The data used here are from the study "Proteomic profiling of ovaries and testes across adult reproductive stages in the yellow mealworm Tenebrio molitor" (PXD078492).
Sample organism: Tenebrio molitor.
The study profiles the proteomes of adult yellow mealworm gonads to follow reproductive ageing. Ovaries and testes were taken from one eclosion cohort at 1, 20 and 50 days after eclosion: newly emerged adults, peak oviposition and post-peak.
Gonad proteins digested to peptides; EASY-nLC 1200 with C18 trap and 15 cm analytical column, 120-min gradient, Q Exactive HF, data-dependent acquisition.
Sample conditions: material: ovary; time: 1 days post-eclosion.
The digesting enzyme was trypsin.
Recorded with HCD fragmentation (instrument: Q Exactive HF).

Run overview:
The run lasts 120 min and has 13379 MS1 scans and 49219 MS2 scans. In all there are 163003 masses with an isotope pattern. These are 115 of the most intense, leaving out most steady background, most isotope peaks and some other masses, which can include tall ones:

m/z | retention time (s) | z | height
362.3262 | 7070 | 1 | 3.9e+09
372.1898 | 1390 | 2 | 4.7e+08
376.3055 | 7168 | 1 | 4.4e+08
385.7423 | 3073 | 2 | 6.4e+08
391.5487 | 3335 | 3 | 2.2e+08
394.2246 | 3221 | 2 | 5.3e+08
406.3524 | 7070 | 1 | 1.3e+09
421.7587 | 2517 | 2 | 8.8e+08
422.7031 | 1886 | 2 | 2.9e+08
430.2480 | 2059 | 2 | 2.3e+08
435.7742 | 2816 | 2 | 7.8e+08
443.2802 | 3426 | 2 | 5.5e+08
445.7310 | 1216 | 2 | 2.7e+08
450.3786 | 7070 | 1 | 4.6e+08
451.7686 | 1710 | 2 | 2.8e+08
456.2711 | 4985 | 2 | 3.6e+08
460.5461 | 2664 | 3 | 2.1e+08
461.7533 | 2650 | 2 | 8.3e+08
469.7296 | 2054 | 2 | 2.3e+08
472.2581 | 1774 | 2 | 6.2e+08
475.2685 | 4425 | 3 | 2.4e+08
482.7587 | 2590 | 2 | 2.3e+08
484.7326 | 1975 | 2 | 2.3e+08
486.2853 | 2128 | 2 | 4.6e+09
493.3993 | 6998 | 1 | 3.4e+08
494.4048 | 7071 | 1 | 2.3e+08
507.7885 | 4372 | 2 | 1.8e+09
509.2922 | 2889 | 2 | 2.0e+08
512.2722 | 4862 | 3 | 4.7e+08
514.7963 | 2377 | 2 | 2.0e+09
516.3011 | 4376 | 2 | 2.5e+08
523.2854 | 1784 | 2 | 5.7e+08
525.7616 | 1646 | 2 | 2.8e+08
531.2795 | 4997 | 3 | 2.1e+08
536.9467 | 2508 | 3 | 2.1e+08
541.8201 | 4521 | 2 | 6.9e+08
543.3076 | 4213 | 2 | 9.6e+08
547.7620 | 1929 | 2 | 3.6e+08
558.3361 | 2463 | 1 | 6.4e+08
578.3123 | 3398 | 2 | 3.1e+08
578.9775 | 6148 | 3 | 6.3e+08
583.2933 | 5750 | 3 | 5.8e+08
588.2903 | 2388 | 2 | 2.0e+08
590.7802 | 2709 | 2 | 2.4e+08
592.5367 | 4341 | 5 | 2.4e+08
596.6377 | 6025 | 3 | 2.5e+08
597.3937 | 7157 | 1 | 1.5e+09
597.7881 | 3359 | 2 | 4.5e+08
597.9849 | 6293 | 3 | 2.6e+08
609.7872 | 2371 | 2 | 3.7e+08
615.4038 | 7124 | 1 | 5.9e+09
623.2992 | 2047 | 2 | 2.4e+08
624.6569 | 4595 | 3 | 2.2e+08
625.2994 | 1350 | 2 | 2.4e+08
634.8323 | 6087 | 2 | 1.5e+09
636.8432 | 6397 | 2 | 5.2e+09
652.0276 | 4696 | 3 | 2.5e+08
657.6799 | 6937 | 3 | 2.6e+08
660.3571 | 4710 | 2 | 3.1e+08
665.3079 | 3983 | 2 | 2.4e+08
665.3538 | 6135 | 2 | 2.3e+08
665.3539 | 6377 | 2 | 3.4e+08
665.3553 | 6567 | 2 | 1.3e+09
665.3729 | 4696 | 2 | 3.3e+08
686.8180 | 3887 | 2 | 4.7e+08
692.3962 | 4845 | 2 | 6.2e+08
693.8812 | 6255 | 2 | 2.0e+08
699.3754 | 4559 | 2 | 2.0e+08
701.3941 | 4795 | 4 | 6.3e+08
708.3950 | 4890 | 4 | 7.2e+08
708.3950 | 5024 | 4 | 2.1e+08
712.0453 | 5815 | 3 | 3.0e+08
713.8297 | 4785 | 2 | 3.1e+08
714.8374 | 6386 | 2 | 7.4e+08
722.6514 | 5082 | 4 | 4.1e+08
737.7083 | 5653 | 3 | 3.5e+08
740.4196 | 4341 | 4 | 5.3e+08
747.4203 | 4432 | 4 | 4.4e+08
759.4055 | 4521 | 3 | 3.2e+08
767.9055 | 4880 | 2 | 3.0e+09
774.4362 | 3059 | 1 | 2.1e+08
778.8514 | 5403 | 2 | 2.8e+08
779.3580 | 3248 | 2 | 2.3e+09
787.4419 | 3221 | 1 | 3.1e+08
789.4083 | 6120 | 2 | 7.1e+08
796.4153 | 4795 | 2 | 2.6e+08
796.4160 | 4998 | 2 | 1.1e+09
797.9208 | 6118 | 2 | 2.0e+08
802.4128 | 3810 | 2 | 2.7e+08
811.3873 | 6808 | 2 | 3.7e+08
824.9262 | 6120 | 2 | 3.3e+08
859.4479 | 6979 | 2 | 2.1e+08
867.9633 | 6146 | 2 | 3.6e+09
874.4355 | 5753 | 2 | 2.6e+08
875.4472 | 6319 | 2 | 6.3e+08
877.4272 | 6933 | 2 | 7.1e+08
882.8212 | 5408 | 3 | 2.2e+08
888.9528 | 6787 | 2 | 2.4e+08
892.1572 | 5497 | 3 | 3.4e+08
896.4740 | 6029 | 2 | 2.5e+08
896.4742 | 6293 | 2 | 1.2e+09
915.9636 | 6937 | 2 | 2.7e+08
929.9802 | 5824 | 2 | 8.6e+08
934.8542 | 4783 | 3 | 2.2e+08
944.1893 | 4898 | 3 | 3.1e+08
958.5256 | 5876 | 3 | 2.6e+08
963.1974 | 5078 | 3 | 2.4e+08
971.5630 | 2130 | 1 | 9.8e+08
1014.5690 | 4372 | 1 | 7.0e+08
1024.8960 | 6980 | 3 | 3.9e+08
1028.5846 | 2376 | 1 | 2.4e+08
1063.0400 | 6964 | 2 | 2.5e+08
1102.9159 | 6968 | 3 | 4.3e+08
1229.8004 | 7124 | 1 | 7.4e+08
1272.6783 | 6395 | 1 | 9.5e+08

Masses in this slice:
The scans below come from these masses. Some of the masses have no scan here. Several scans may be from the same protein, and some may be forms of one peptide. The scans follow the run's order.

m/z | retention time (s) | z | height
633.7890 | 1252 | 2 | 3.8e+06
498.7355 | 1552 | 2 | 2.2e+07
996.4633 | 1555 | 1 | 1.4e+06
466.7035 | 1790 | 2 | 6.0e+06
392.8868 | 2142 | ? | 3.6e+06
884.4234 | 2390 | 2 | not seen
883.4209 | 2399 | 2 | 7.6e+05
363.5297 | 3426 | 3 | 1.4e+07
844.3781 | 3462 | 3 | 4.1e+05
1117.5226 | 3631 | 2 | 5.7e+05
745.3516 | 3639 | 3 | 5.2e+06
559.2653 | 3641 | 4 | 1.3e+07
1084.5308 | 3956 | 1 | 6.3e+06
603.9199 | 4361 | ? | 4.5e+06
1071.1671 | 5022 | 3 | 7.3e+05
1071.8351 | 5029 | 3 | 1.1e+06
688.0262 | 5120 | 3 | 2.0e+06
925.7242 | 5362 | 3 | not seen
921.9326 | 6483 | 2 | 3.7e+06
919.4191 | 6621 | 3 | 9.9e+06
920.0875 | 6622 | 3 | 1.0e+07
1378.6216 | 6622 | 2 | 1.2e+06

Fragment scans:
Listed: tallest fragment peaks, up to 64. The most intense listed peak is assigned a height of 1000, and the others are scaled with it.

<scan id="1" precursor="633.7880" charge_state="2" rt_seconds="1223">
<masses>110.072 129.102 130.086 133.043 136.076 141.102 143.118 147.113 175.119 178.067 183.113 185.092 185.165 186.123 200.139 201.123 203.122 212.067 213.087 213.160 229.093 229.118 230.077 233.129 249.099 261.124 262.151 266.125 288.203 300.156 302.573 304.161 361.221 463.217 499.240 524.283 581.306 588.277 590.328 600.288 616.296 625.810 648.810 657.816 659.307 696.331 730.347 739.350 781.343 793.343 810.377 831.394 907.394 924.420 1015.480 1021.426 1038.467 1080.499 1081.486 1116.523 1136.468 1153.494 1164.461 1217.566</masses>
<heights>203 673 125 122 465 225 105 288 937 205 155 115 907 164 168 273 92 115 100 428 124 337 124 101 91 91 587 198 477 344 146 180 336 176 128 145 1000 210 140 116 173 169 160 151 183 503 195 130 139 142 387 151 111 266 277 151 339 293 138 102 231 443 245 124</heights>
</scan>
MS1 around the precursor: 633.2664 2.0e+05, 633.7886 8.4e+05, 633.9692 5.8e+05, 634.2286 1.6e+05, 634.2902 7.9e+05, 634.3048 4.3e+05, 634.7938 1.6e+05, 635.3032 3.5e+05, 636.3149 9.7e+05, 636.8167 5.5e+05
Best hit: IDNNNDGYVSR, 99%
Marked peaks: 175.119 [y1], 262.151 [y2], 361.221 [y3], 524.283 [y4], 581.306 [y5], 696.331 [y6], 810.377 [y7], 924.420 [y8], 1038.467 [y9], 1153.494 [y10], 229.118 [b2], 793.343 [y7-NH3], 907.394 [y8-NH3], 1021.426 [y9-NH3], 1136.468 [y10-NH3], 201.123 [a2], 229.093 [internal NN], 230.077 [internal DN], 136.076 [Imm-Y]

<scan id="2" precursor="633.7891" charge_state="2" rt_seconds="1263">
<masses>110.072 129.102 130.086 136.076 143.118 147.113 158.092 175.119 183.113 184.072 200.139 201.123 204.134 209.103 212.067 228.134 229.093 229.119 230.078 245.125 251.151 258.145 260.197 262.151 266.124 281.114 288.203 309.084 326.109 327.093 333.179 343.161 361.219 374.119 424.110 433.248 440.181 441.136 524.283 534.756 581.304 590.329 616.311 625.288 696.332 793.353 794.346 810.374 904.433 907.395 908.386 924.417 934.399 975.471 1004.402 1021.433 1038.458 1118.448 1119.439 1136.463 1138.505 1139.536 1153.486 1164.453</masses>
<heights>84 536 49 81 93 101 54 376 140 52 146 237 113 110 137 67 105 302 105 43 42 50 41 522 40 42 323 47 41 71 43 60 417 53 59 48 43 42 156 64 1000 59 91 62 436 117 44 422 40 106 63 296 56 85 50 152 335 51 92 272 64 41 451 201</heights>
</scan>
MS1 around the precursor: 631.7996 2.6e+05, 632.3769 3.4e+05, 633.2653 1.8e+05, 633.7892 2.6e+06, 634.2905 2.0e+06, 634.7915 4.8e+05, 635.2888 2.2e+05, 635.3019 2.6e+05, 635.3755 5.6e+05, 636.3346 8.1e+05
Same precursor as scan 1. Recurring here: scan 1's y3, y4, y5, y6, y7, y8, y9 and y10.
Best hit: IDNNNDGYVSR, 99%
Marked peaks: 175.119 [y1], 262.151 [y2], 361.219 [y3], 524.283 [y4], 581.304 [y5], 696.332 [y6], 810.374 [y7], 924.417 [y8], 1038.458 [y9], 1153.486 [y10], 229.119 [b2], 343.161 [b3], 158.092 [y1-NH3], 245.125 [y2-NH3], 793.353 [y7-NH3], 907.395 [y8-NH3], 1021.433 [y9-NH3], 1136.463 [y10-NH3], 440.181 [b4-NH3], 201.123 [a2], 229.093 [internal NN], 230.078 [internal DN], 136.076 [Imm-Y]

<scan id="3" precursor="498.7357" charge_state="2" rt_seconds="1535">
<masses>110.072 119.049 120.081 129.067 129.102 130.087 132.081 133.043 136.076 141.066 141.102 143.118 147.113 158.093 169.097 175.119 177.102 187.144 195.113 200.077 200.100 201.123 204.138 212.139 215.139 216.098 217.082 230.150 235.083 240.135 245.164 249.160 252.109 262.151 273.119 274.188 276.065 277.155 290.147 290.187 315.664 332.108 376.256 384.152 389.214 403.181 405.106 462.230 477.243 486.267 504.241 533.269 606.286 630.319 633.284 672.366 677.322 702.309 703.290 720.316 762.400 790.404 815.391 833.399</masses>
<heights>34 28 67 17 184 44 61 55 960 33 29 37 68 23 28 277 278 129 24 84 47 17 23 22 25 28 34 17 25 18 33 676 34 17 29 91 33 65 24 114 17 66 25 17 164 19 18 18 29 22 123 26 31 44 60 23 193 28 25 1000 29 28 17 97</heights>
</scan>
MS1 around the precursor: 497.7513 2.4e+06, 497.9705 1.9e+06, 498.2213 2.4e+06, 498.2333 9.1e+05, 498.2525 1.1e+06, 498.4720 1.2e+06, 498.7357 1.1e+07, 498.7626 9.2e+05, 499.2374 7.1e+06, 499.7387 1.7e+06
Best hit: YISEDVDR, 99%
Marked peaks: 175.119 [y1], 290.147 [y2], 389.214 [y3], 504.241 [y4], 633.284 [y5], 720.316 [y6], 833.399 [y7], 277.155 [b2], 158.093 [y1-NH3], 273.119 [y2-NH3], 702.309 [y6-H2O], 703.290 [y6-NH3], 815.391 [y7-H2O], 249.160 [a2], 201.123 [internal IS], 217.082 [internal SE], 332.108 [internal SED], 136.076 [Imm-Y]

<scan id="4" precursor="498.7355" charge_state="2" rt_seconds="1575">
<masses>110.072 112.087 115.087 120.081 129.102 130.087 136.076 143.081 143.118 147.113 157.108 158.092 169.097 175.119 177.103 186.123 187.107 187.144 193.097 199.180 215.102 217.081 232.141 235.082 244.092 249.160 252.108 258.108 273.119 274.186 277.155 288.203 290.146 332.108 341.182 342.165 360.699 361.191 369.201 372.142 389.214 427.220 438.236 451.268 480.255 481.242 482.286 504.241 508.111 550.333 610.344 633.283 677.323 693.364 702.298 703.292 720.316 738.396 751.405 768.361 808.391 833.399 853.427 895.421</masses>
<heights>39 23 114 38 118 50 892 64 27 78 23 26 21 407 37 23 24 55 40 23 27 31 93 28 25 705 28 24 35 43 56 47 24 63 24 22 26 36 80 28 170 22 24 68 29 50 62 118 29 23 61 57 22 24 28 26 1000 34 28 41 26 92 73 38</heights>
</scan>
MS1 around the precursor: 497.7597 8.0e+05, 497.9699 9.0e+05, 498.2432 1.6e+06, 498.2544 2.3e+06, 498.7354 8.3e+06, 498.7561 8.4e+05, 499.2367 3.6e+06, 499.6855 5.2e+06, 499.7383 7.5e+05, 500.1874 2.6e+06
Same precursor as scan 3. Recurring here: scan 3's b2, y1, y2, y3, y4, y5, y6 and y7.
Best hit: YISEDVDR, 99%
Marked peaks: 175.119 [y1], 290.146 [y2], 389.214 [y3], 504.241 [y4], 633.283 [y5], 720.316 [y6], 833.399 [y7], 277.155 [b2], 157.108 [y1-H2O], 158.092 [y1-NH3], 273.119 [y2-NH3], 702.298 [y6-H2O], 703.292 [y6-NH3], 249.160 [a2], 187.107 [internal DV-CO], 215.102 [internal DV], 217.081 [internal SE], 332.108 [internal SED], 112.087 [Imm-R-NH3], 136.076 [Imm-Y]

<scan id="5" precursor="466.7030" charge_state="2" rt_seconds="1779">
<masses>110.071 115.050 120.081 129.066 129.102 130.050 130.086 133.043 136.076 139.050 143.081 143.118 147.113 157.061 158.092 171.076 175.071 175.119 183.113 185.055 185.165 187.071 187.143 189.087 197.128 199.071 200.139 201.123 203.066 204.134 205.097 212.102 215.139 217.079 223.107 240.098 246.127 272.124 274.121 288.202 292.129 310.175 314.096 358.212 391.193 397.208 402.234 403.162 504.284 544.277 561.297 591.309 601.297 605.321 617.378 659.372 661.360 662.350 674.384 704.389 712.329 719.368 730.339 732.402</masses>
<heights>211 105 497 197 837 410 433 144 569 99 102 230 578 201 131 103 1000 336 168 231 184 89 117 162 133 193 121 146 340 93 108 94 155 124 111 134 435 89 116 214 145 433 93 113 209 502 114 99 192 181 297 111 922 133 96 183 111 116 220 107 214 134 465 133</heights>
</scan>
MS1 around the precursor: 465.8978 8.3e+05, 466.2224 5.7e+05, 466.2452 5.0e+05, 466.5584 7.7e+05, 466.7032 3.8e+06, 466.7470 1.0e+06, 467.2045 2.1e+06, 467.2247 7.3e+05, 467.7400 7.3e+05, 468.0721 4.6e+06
Best hit: DSEGFSYK, 99%
Marked peaks: 147.113 [y1], 310.175 [y2], 397.208 [y3], 544.277 [y4], 601.297 [y5], 730.339 [y6], 203.066 [b2], 129.102 [y1-H2O], 130.086 [y1-NH3], 712.329 [y6-H2O], 185.055 [b2-H2O], 314.096 [b3-H2O], 175.071 [a2], 187.071 [internal EG], 205.097 [internal GF], 274.121 [internal GFS-H2O], 292.129 [internal GFS], 120.081 [Imm-F], 136.076 [Imm-Y]

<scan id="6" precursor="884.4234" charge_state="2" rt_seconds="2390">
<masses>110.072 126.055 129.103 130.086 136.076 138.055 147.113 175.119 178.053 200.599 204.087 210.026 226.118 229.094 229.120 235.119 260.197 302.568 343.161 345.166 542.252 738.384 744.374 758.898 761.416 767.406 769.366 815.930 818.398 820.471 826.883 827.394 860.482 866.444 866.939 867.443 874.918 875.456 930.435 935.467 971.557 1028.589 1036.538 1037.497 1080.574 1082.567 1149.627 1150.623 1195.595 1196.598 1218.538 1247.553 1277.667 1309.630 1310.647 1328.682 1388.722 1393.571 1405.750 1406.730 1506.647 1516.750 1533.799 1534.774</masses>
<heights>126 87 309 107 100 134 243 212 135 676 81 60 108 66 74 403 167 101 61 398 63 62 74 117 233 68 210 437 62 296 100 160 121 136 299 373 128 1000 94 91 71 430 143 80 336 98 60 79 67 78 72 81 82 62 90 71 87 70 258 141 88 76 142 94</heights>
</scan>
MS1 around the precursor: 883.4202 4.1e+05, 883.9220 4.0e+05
Best hit: IDNNNDGYVSREELK selected as M+2, 99%
Marked peaks: 147.113 [y1], 260.197 [y2], 761.416 [y6], 860.482 [y7], 1080.574 [y9], 1195.595 [y10], 1309.630 [y11], 769.366 [y13 2+], 826.883 [y14 2+], 229.120 [b2], 343.161 [b3], 1506.647 [b13], 129.103 [y1-H2O], 130.086 [y1-NH3], 874.918 [p-NH3 2+], 136.076 [Imm-Y], 1196.598 [y10 M+1]

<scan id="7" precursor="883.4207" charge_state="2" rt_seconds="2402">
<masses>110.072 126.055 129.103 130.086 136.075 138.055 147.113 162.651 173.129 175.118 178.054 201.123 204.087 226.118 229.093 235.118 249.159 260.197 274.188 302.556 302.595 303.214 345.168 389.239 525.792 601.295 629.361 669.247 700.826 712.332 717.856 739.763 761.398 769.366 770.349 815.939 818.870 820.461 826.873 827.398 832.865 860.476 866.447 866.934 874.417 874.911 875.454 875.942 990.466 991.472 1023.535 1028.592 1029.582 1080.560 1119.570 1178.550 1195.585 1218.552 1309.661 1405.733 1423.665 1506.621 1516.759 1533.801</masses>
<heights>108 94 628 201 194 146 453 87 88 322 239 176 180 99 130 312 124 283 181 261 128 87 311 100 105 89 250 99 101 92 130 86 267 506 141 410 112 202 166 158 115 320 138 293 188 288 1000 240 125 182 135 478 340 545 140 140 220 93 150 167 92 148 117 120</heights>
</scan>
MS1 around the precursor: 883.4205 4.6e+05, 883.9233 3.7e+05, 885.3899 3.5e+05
Against scan 2, the neutral mass is about 499.26 Da heavier. Shifted by that mass: that scan's y2 to 761.398 (y6 here), y3 to 860.476 (y7 here), y4 to 1023.535 (y8 here), y5 to 1080.560 (y9 here), y6 to 1195.585 (y10 here).
Best hit: IDNNNDGYVSREELK, 99%
Marked peaks: 147.113 [y1], 260.197 [y2], 389.239 [y3], 761.398 [y6], 860.476 [y7], 1023.535 [y8], 1080.560 [y9], 1195.585 [y10], 1309.661 [y11], 1423.665 [y12], 712.332 [y12 2+], 769.366 [y13 2+], 826.873 [y14 2+], 1506.621 [b13], 129.103 [y1-H2O], 130.086 [y1-NH3], 1178.550 [y10-NH3], 669.247 [b6-NH3], 201.123 [a2], 874.417 [p-H2O 2+], 874.911 [p-NH3 2+], 136.075 [Imm-Y]

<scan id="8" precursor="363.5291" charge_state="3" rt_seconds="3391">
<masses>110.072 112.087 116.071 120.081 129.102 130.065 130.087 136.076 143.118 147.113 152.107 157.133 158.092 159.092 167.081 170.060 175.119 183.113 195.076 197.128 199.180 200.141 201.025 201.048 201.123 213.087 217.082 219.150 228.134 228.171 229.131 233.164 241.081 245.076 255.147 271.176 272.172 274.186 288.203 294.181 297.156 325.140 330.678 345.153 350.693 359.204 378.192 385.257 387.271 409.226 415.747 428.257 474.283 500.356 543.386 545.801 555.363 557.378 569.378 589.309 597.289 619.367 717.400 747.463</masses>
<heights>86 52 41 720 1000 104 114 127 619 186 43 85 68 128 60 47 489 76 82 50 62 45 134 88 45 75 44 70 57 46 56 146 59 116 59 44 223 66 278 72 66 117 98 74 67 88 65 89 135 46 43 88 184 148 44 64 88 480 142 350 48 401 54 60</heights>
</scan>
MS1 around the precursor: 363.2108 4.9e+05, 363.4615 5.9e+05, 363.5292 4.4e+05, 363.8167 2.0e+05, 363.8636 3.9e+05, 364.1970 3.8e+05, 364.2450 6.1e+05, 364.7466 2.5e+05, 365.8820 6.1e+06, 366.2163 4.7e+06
Best hit: EELKDWIR, 99%
Marked peaks: 175.119 [y1], 288.203 [y2], 474.283 [y3], 589.309 [y4], 717.400 [y5], 359.204 [y5 2+], 415.747 [y6 2+], 158.092 [y1-NH3], 271.176 [y2-NH3], 229.131 [y3-NH3 2+], 350.693 [y5-NH3 2+], 241.081 [b2-H2O], 597.289 [b5-H2O], 112.087 [Imm-R-NH3], 159.092 [Imm-W]

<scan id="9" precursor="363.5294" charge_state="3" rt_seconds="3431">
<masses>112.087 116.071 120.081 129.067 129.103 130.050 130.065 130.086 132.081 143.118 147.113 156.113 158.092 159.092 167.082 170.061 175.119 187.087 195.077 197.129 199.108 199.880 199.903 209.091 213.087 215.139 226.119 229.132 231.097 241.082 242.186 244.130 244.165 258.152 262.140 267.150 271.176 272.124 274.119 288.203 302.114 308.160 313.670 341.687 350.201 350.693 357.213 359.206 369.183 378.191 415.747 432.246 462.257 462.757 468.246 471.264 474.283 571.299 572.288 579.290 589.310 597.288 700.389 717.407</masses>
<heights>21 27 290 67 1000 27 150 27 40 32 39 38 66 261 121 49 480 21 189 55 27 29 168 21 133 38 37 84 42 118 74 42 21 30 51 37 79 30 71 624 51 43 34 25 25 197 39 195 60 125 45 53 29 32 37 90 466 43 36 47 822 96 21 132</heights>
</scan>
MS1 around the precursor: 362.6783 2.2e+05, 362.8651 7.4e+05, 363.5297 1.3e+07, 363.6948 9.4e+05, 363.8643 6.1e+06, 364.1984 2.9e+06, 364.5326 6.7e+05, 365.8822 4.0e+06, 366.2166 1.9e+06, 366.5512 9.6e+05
Same precursor as scan 8. The peaks in common include scan 8's y1, y2, y3, y4, y5, y5 2+ and y6 2+.
Best hit: EELKDWIR, 99%
Marked peaks: 175.119 [y1], 288.203 [y2], 474.283 [y3], 589.310 [y4], 717.407 [y5], 359.206 [y5 2+], 415.747 [y6 2+], 158.092 [y1-NH3], 271.176 [y2-NH3], 229.132 [y3-NH3 2+], 571.299 [y4-H2O], 572.288 [y4-NH3], 350.201 [y5-H2O 2+], 350.693 [y5-NH3 2+], 471.264 [y7-H2O 2+], 241.082 [b2-H2O], 597.288 [b5-H2O], 231.097 [a2], 242.186 [internal LK], 244.130 [internal KD], 274.119 [internal DW-CO], 302.114 [internal DW], 357.213 [internal LKD], 112.087 [Imm-R-NH3], 159.092 [Imm-W]

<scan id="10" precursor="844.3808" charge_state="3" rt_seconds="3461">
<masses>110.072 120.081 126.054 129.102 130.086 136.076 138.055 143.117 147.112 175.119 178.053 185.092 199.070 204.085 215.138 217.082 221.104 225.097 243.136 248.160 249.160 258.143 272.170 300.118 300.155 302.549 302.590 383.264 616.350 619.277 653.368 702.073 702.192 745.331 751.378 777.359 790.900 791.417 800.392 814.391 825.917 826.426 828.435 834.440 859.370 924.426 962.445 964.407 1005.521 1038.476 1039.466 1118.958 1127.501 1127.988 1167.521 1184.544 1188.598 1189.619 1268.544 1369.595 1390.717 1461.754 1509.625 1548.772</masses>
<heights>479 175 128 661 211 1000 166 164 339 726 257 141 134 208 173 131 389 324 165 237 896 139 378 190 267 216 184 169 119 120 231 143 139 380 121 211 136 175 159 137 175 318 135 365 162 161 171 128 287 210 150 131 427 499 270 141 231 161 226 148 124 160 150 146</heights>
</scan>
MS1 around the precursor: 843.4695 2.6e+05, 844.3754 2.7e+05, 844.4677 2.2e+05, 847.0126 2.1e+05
Best hit: YISEDVDRQWNQHNPENEEK selected as M+1, 90%
Marked peaks: 147.112 [y1], 745.331 [y6], 859.370 [y7], 1127.501 [y18 2+], 1127.988 [b18 2+], 129.102 [y1-H2O], 130.086 [y1-NH3], 258.143 [y2-H2O], 1118.958 [y18-NH3 2+], 249.160 [a2], 110.072 [Imm-H], 136.076 [Imm-Y]

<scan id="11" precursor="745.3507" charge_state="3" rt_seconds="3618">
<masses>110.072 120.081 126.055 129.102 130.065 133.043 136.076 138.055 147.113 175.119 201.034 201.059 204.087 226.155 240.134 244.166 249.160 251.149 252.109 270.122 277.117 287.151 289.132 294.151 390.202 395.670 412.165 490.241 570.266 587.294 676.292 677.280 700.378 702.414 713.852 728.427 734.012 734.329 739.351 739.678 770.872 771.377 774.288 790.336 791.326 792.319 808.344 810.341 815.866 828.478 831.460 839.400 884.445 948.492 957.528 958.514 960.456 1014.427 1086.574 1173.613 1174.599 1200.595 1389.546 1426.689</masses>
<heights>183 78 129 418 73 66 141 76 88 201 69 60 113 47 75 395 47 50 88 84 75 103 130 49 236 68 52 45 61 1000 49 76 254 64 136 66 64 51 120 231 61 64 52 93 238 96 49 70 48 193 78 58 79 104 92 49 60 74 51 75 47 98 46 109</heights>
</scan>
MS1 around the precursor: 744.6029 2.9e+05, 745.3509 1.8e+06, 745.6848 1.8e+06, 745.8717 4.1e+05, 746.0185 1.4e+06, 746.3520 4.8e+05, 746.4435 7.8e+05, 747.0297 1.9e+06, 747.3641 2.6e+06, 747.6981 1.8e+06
Best hit: QWNQHNPENEEKIPWER, 99%
Marked peaks: 175.119 [y1], 490.241 [y3], 587.294 [y4], 294.151 [y4 2+], 700.378 [y5], 828.478 [y6], 1200.595 [y9], 1426.689 [y11], 713.852 [y11 2+], 770.872 [y12 2+], 839.400 [y13 2+], 960.456 [y15 2+], 808.344 [b6], 570.266 [y4-NH3], 412.165 [b3-NH3], 676.292 [b5-H2O], 677.280 [b5-NH3], 790.336 [b6-H2O], 791.326 [b6-NH3], 395.670 [b6-H2O 2+], 1389.546 [b11-NH3], 815.866 [b13-NH3 2+], 287.151 [a2], 739.351 [p-H2O 3+], 739.678 [p-NH3 3+], 252.109 [internal HN], 110.072 [Imm-H], 771.377 [y12 2+ M+1]

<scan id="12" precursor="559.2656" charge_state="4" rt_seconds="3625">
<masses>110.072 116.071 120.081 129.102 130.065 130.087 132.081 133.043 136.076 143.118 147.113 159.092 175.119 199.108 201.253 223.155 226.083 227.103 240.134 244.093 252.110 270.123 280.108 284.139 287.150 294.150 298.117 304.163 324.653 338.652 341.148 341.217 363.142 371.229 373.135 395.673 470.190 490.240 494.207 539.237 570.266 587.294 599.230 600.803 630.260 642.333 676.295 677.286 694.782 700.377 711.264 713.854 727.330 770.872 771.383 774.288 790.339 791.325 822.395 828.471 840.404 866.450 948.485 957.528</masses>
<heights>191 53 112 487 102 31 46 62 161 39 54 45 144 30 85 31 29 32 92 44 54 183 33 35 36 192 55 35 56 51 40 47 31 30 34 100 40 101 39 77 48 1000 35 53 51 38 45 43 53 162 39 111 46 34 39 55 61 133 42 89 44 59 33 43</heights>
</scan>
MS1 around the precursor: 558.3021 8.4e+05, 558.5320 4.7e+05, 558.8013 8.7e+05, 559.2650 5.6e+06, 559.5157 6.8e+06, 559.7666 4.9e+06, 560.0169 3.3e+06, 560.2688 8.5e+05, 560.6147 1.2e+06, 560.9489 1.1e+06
Same neutral mass as scan 11, in a different charge state and at about the same time. Recurring here: that scan's y1, y3, y4, y4 2+, y5, y6, y11 2+ and y12 2+.
Best hit: QWNQHNPENEEKIPWER, 99%
Marked peaks: 175.119 [y1], 304.163 [y2], 490.240 [y3], 587.294 [y4], 294.150 [y4 2+], 700.377 [y5], 828.471 [y6], 600.803 [y9 2+], 713.854 [y11 2+], 770.872 [y12 2+], 570.266 [y4-NH3], 298.117 [b2-NH3], 539.237 [b4-H2O], 676.295 [b5-H2O], 338.652 [b5-H2O 2+], 790.339 [b6-H2O], 791.325 [b6-NH3], 395.673 [b6-H2O 2+], 630.260 [b10-H2O 2+], 694.782 [b11-H2O 2+], 287.150 [a2], 199.108 [internal PE-CO], 226.083 [internal EN-H2O], 227.103 [internal PE], 244.093 [internal EN], 252.110 [internal HN], 284.139 [internal PW], 341.148 [internal NPE], 371.229 [internal EKI], 373.135 [internal ENE], 470.190 [internal PENE], 494.207 [internal NQHN], 599.230 [internal PENEE], 727.330 [internal PENEEK], 110.072 [Imm-H], 159.092 [Imm-W]

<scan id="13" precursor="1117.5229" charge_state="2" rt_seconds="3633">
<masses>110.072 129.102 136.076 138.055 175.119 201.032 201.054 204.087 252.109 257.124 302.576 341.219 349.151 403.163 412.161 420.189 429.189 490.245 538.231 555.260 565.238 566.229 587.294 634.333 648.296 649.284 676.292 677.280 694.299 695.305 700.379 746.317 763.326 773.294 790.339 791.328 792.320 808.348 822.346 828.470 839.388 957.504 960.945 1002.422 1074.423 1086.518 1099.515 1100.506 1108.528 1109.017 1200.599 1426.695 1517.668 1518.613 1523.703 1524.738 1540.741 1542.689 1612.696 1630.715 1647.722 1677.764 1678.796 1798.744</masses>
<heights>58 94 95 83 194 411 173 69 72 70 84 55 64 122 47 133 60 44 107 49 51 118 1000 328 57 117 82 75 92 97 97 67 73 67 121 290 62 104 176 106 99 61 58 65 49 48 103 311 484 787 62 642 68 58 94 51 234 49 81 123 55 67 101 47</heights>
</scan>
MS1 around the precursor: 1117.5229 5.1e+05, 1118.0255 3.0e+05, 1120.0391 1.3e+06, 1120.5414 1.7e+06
The same neutral mass as scan 11, in a different charge state and at about the same time. The peaks in common include that scan's y1, y3, y4, y5, y6, y9, y11 and y13 2+.
Best hit: QWNQHNPENEEKIPWER, 99%
Marked peaks: 175.119 [y1], 490.245 [y3], 587.294 [y4], 700.379 [y5], 828.470 [y6], 957.504 [y7], 1200.599 [y9], 1426.695 [y11], 1540.741 [y12], 839.388 [y13 2+], 429.189 [b3], 694.299 [b5], 808.348 [b6], 1523.703 [y12-NH3], 412.161 [b3-NH3], 676.292 [b5-H2O], 677.280 [b5-NH3], 790.339 [b6-H2O], 791.328 [b6-NH3], 566.229 [b9-NH3 2+], 1630.715 [b13-NH3], 1108.528 [p-H2O 2+], 1109.017 [p-NH3 2+], 252.109 [internal HN], 110.072 [Imm-H]

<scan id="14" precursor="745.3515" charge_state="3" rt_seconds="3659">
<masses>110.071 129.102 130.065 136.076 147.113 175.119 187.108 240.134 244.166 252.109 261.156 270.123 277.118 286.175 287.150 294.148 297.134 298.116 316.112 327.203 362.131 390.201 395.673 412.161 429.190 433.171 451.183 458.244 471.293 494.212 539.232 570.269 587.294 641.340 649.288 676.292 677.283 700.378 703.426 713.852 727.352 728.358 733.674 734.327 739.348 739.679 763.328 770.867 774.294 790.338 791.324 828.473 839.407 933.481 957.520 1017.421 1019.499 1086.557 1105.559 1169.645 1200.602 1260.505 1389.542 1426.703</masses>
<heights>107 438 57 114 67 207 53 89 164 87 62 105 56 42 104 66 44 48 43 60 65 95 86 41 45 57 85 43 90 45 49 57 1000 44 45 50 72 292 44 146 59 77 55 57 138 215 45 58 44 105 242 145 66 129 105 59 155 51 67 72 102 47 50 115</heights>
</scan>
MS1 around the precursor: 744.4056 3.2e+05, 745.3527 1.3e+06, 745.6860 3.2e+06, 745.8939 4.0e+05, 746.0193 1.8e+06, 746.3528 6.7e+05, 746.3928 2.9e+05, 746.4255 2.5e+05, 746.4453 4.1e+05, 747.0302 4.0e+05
Same neutral mass as scan 12, in a different charge state. The peaks in common include that scan's y1, y4, y4 2+, y5, y6, y11 2+ and y12 2+.
Best hit: QWNQHNPENEEKIPWER, 99%
Marked peaks: 175.119 [y1], 587.294 [y4], 294.148 [y4 2+], 700.378 [y5], 828.473 [y6], 957.520 [y7], 1086.557 [y8], 1200.602 [y9], 1426.703 [y11], 713.852 [y11 2+], 770.867 [y12 2+], 839.407 [y13 2+], 429.190 [b3], 570.269 [y4-NH3], 297.134 [b2-H2O], 298.116 [b2-NH3], 412.161 [b3-NH3], 539.232 [b4-H2O], 676.292 [b5-H2O], 677.283 [b5-NH3], 790.338 [b6-H2O], 791.324 [b6-NH3], 395.673 [b6-H2O 2+], 1017.421 [b8-NH3], 1260.505 [b10-NH3], 1389.542 [b11-NH3], 287.150 [a2], 739.348 [p-H2O 3+], 739.679 [p-NH3 3+], 252.109 [internal HN], 494.212 [internal NQHN], 110.071 [Imm-H]

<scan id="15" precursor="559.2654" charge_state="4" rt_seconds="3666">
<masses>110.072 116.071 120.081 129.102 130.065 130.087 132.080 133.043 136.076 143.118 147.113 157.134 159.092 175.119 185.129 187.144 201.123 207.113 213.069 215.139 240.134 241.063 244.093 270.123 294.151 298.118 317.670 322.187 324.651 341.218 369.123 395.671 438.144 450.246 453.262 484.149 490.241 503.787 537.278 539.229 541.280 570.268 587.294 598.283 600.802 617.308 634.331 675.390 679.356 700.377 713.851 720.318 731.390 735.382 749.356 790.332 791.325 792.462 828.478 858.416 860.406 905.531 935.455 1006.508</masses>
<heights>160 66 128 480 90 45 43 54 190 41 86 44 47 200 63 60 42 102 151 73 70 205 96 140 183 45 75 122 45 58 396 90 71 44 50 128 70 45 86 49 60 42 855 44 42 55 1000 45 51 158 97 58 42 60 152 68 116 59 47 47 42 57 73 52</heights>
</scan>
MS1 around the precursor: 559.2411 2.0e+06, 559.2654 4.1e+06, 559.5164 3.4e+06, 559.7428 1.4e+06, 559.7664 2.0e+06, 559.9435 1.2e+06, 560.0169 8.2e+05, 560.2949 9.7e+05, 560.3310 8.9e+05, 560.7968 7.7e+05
Same neutral mass as scan 14, at another charge and at about the same time. The peaks in common include scan 14's y1, y4, y4 2+, y5, y6 and y11 2+.
Best hit: QWNQHNPENEEKIPWER, 90%
Marked peaks: 175.119 [y1], 490.241 [y3], 587.294 [y4], 294.151 [y4 2+], 700.377 [y5], 828.478 [y6], 600.802 [y9 2+], 713.851 [y11 2+], 570.268 [y4-NH3], 298.118 [b2-NH3], 790.332 [b6-H2O], 791.325 [b6-NH3], 395.671 [b6-H2O 2+], 110.072 [Imm-H], 159.092 [Imm-W]

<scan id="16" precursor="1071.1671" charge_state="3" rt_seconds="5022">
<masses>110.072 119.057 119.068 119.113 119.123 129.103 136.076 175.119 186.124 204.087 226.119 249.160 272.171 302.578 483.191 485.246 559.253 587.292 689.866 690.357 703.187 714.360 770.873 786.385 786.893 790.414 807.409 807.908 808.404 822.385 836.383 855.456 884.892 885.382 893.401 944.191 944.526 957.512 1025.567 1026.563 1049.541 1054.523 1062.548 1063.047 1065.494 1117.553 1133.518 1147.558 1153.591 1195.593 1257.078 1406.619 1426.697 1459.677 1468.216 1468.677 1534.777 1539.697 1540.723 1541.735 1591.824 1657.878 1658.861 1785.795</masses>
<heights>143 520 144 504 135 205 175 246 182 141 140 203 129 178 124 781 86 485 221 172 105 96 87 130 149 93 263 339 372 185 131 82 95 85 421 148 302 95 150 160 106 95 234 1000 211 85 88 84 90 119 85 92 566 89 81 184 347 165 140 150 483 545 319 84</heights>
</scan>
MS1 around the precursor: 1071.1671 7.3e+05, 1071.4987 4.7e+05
Relative to scan 12, the neutral mass is about 977.45 Da heavier. The peaks in common include that scan's y1, y4 and y12 2+.
Best hit: YISEDVDRQWNQHNPENEEKIPWER, 90%
Marked peaks: 175.119 [y1], 587.292 [y4], 957.512 [y7], 1426.697 [y11], 1540.723 [y12], 770.873 [y12 2+], 1195.593 [y18 2+], 1406.619 [b11], 836.383 [b13 2+], 1785.795 [b14], 893.401 [b14 2+], 1459.677 [y23-NH3 2+], 884.892 [b14-NH3 2+], 249.160 [a2], 1065.494 [p-NH3 3+], 110.072 [Imm-H], 136.076 [Imm-Y], 1541.735 [y12 M+1]

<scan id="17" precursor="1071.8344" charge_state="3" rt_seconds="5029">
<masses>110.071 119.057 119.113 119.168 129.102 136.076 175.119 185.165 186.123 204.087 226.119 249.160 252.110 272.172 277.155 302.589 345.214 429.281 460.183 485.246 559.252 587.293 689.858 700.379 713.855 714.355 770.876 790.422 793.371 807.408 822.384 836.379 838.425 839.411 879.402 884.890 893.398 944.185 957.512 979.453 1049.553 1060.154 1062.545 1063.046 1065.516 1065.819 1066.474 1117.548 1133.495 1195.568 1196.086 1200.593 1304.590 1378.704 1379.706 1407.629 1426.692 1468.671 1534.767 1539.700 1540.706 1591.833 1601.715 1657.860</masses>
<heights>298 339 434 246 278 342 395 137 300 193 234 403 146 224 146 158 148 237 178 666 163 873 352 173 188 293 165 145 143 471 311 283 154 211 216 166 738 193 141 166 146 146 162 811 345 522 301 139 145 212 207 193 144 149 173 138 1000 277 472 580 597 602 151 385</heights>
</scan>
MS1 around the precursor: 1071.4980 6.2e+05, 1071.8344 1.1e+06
Best hit: YISEDVDRQWNQHNPENEEKIPWER selected as M+2, 90%
Marked peaks: 175.119 [y1], 587.293 [y4], 700.379 [y5], 957.512 [y7], 1200.593 [y9], 1426.692 [y11], 713.855 [y11 2+], 770.876 [y12 2+], 839.411 [y13 2+], 1195.568 [y18 2+], 277.155 [b2], 836.379 [b13 2+], 893.398 [b14 2+], 884.890 [b14-NH3 2+], 1304.590 [b21-NH3 2+], 249.160 [a2], 110.071 [Imm-H], 136.076 [Imm-Y], 714.355 [y11 2+ M+1]

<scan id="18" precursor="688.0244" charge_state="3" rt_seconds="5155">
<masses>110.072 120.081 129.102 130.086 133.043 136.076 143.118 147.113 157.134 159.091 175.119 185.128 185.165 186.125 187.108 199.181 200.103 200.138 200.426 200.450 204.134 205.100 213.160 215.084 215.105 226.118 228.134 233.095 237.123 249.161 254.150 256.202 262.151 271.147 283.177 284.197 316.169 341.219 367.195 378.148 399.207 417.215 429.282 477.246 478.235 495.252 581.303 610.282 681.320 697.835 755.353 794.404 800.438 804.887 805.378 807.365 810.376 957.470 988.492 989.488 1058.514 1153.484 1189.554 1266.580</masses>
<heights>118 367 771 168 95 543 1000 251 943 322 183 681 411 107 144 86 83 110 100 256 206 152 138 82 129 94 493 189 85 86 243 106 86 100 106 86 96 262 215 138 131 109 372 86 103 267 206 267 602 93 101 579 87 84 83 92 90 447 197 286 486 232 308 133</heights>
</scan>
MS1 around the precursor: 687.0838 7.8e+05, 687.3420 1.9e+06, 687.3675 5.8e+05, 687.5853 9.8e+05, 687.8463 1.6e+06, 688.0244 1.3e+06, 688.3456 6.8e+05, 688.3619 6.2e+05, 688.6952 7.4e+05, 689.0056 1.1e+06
Against scan 2, the neutral mass is about 795.49 Da heavier. The peaks in common include that scan's y1, y2, y5, y7 and y10.
Best hit: (+57.02)-LGLIVDKIDNNNDGYVSR, 70%; or other, 30%
Marked peaks: 175.119 [y1], 262.151 [y2], 581.303 [y5], 810.376 [y7], 1153.484 [y10], 1266.580 [y11], 697.835 [y12 2+], 755.353 [y13 2+], 804.887 [y14 2+], 228.134 [b2], 341.219 [b3], 143.118 [a1], 200.138 [a2], 284.197 [internal GLI], 136.076 [Imm-Y]

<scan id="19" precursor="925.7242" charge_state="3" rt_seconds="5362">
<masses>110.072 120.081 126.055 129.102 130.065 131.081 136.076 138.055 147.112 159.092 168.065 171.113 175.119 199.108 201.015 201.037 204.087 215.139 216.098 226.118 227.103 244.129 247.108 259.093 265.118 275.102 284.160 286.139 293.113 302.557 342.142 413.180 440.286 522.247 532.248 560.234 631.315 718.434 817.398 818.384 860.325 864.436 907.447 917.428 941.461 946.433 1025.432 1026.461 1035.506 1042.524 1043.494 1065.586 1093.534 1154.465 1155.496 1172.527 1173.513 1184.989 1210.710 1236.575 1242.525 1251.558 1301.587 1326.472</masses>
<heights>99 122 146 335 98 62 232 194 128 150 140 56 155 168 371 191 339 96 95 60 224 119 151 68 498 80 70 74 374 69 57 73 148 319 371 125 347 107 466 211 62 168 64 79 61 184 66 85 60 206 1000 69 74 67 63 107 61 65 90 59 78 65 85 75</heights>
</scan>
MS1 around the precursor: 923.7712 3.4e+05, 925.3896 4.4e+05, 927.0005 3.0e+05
Best hit: EYIGDMYKGDDGEEEPEWVNNER selected as M+1, 90%
Marked peaks: 175.119 [y1], 532.248 [y4], 631.315 [y5], 817.398 [y6], 946.433 [y7], 1043.494 [y8], 522.247 [y8 2+], 1172.527 [y9], 1301.587 [y10], 1184.989 [y20 2+], 293.113 [b2], 1026.461 [y8-NH3], 1155.496 [y9-NH3], 275.102 [b2-H2O], 560.234 [b5-H2O], 1154.465 [b10-H2O], 265.118 [a2], 171.113 [internal IG], 199.108 [internal EP-CO], 227.103 [internal EP], 259.093 [internal EE], 286.139 [internal IGD], 413.180 [internal PEW], 136.076 [Imm-Y], 159.092 [Imm-W]

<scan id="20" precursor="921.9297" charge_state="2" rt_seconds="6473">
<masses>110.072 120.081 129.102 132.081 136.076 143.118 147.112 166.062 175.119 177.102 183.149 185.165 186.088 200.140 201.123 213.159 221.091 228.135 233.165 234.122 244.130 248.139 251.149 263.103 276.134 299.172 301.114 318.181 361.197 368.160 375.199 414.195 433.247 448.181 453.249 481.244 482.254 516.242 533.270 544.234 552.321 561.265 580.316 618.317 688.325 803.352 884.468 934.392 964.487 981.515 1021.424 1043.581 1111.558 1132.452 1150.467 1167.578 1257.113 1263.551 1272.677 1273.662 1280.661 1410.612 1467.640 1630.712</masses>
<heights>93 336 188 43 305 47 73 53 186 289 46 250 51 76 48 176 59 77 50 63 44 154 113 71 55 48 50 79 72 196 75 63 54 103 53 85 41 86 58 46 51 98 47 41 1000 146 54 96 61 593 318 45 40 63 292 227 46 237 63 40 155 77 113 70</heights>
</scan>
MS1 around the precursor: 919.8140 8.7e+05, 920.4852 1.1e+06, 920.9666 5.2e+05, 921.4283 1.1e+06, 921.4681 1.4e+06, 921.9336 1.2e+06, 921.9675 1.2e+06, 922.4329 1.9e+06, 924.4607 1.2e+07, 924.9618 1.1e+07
Best hit: LVYGFLESMDPSEAER, 99%
Marked peaks: 175.119 [y1], 375.199 [y3], 688.325 [y6], 803.352 [y7], 934.392 [y8], 1021.424 [y9], 1150.467 [y10], 1263.551 [y11], 1410.612 [y12], 1467.640 [y13], 1630.712 [y14], 213.159 [b2], 433.247 [b4], 580.316 [b5], 1132.452 [y10-H2O], 185.165 [a2], 552.321 [a5], 221.091 [internal YG], 318.181 [internal GFL], 368.160 [internal YGF], 481.244 [internal YGFL], 120.081 [Imm-F], 136.076 [Imm-Y]

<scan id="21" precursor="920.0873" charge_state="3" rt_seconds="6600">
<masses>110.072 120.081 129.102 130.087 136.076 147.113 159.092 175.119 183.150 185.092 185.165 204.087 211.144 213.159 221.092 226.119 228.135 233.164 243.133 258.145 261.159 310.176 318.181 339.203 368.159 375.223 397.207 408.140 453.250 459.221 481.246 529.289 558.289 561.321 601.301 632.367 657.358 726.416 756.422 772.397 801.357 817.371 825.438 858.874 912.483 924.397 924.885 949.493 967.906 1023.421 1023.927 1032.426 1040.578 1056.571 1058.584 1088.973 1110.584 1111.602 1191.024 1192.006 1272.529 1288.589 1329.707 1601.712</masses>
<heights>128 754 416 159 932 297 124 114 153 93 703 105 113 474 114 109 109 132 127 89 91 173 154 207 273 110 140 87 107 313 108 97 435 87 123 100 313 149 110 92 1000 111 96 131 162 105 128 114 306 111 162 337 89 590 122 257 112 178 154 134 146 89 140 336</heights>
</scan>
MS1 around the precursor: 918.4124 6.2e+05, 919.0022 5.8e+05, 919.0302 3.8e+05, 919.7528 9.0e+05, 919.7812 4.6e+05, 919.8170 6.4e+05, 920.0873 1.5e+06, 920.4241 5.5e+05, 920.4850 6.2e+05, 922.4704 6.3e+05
Best hit: LVYGFLESMDPSEAERDSEGFSYK selected as M+2, 99%
Marked peaks: 147.113 [y1], 310.176 [y2], 397.207 [y3], 601.301 [y5], 817.371 [y7], 1288.589 [y11], 1601.712 [y14], 801.357 [y14 2+], 858.874 [y15 2+], 924.397 [y16 2+], 967.906 [y17 2+], 1032.426 [y18 2+], 1088.973 [y19 2+], 1191.024 [y21 2+], 1272.529 [y22 2+], 213.159 [b2], 129.102 [y1-H2O], 130.087 [y1-NH3], 1023.421 [y18-H2O 2+], 1023.927 [y18-NH3 2+], 185.165 [a2], 185.092 [internal PS], 221.092 [internal YG], 233.164 [internal FL-CO], 243.133 [internal LE], 261.159 [internal FL], 318.181 [internal GFL], 368.159 [internal YGF], 481.246 [internal YGFL], 120.081 [Imm-F], 136.076 [Imm-Y]

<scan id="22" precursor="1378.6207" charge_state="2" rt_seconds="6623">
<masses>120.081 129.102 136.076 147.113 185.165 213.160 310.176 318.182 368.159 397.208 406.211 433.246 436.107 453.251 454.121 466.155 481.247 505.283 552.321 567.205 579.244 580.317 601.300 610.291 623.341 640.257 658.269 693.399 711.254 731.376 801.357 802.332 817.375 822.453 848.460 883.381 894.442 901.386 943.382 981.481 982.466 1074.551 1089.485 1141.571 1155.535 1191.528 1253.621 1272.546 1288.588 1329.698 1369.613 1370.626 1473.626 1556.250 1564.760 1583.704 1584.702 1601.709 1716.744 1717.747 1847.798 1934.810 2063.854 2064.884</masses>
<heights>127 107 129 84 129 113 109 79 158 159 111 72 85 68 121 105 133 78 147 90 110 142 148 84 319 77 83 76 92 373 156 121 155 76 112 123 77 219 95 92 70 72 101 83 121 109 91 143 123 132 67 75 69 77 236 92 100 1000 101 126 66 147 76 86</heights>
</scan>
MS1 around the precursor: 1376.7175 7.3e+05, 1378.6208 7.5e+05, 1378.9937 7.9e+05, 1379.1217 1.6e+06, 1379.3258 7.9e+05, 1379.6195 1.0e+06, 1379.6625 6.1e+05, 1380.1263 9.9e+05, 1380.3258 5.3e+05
Compared with scan 20, the neutral mass is about 913.38 Da heavier. Shared peaks include scan 20's b2, b4 and b5. Moved by the same mass: scan 20's y3 to 1288.588 (y11 here), y6 to 1601.709 (y14 here), y7 to 1716.744 (y15 here), y8 to 1847.798 (y16 here), y9 to 1934.810 (y17 here).
Best hit: LVYGFLESMDPSEAERDSEGFSYK, 99%
Marked peaks: 147.113 [y1], 310.176 [y2], 397.208 [y3], 601.300 [y5], 817.375 [y7], 1288.588 [y11], 1601.709 [y14], 801.357 [y14 2+], 1716.744 [y15], 1847.798 [y16], 1934.810 [y17], 2063.854 [y18], 1272.546 [y22 2+], 213.160 [b2], 433.246 [b4], 580.317 [b5], 693.399 [b6], 822.453 [b7], 1155.535 [b10], 129.102 [y1-H2O], 1583.704 [y14-H2O], 1584.702 [y14-NH3], 185.165 [a2], 552.321 [a5], 1369.613 [p-H2O 2+], 318.182 [internal GFL], 368.159 [internal YGF], 481.247 [internal YGFL], 120.081 [Imm-F], 136.076 [Imm-Y], 1717.747 [y15 M+1]

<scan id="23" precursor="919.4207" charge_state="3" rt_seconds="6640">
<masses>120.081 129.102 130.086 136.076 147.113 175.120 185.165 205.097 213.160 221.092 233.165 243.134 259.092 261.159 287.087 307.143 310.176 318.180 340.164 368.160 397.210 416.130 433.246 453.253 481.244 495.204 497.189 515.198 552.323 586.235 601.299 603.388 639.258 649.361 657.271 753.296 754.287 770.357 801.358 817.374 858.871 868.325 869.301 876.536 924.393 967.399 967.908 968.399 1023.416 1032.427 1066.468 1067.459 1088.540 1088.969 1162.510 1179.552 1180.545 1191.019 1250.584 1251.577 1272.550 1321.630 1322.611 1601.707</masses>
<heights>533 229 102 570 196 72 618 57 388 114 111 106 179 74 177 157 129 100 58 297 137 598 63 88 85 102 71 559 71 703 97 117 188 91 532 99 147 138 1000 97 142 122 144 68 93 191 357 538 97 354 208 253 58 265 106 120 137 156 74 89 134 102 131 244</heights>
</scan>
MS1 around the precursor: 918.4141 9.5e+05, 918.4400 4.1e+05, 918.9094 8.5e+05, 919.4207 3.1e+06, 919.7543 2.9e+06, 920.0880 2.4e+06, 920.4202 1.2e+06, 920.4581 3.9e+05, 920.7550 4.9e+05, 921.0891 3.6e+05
The same neutral mass as scan 22, in a different charge state and at about the same time. Recurring here: scan 22's y1, y2, y3, y5, y7, y14, y14 2+ and y22 2+.
Best hit: LVYGFLESMDPSEAERDSEGFSYK, 99%
Marked peaks: 147.113 [y1], 310.176 [y2], 397.210 [y3], 601.299 [y5], 817.374 [y7], 1601.707 [y14], 801.358 [y14 2+], 858.871 [y15 2+], 924.393 [y16 2+], 967.908 [y17 2+], 1032.427 [y18 2+], 1088.969 [y19 2+], 1162.510 [y20 2+], 1191.019 [y21 2+], 1272.550 [y22 2+], 213.160 [b2], 433.246 [b4], 129.102 [y1-H2O], 130.086 [y1-NH3], 1023.416 [y18-H2O 2+], 1321.630 [b12-H2O], 185.165 [a2], 205.097 [internal GF], 221.092 [internal YG], 233.165 [internal FL-CO], 243.134 [internal LE], 261.159 [internal FL], 318.180 [internal GFL], 368.160 [internal YGF], 481.244 [internal YGFL], 120.081 [Imm-F], 136.076 [Imm-Y]

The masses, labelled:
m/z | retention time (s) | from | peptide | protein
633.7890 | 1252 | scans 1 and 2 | IDNNNDGYVSR | Reticulocalbin-3 (A0A8J6L2S1)
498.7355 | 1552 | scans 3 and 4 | YISEDVDR | Reticulocalbin-3 (A0A8J6L2S1)
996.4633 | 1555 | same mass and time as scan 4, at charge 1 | YISEDVDR | Reticulocalbin-3 (A0A8J6L2S1)
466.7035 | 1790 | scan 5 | DSEGFSYK | Reticulocalbin-3 (A0A8J6L2S1)
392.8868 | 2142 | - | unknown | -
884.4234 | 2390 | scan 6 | IDNNNDGYVSREELK selected as M+2 | Reticulocalbin-3 (A0A8J6L2S1)
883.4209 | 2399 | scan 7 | IDNNNDGYVSREELK | Reticulocalbin-3 (A0A8J6L2S1)
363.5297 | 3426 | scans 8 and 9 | EELKDWIR | Reticulocalbin-3 (A0A8J6L2S1)
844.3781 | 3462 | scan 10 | YISEDVDRQWNQHNPENEEK selected as M+1 | Reticulocalbin-3 (A0A8J6L2S1)
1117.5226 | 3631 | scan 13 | QWNQHNPENEEKIPWER | Reticulocalbin-3 (A0A8J6L2S1)
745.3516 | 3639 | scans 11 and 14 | QWNQHNPENEEKIPWER | Reticulocalbin-3 (A0A8J6L2S1)
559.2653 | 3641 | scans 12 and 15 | QWNQHNPENEEKIPWER | Reticulocalbin-3 (A0A8J6L2S1)
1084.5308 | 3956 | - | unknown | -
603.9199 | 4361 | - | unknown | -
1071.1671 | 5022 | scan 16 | YISEDVDRQWNQHNPENEEKIPWER | Reticulocalbin-3 (A0A8J6L2S1)
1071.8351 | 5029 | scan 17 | YISEDVDRQWNQHNPENEEKIPWER selected as M+2 | Reticulocalbin-3 (A0A8J6L2S1)
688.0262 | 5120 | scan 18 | (+57.02)-LGLIVDKIDNNNDGYVSR (uncertain) | Reticulocalbin-3 (A0A8J6L2S1), if the peptide is right
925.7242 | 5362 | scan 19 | EYIGDMYKGDDGEEEPEWVNNER selected as M+1 | Reticulocalbin-3 (A0A8J6L2S1)
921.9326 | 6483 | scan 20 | LVYGFLESMDPSEAER | Reticulocalbin-3 (A0A8J6L2S1)
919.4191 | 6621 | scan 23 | LVYGFLESMDPSEAERDSEGFSYK | Reticulocalbin-3 (A0A8J6L2S1)
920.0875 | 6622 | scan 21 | LVYGFLESMDPSEAERDSEGFSYK selected as M+2 | Reticulocalbin-3 (A0A8J6L2S1)
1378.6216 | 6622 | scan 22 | LVYGFLESMDPSEAERDSEGFSYK | Reticulocalbin-3 (A0A8J6L2S1)

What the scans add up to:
- Scans 1, 2, 3, 4, 5, 6, 7, 8, 9, 10, 11, 12, 13, 14, 15, 16, 17, 19, 20, 21, 22 and 23: 11 peptides of Reticulocalbin-3 (GEV33_013324, A0A8J6L2S1). These scans cover residues 154-172, 178-202, 206-229 and 291-313 of its 394 residues. Scan 18 may belong here too.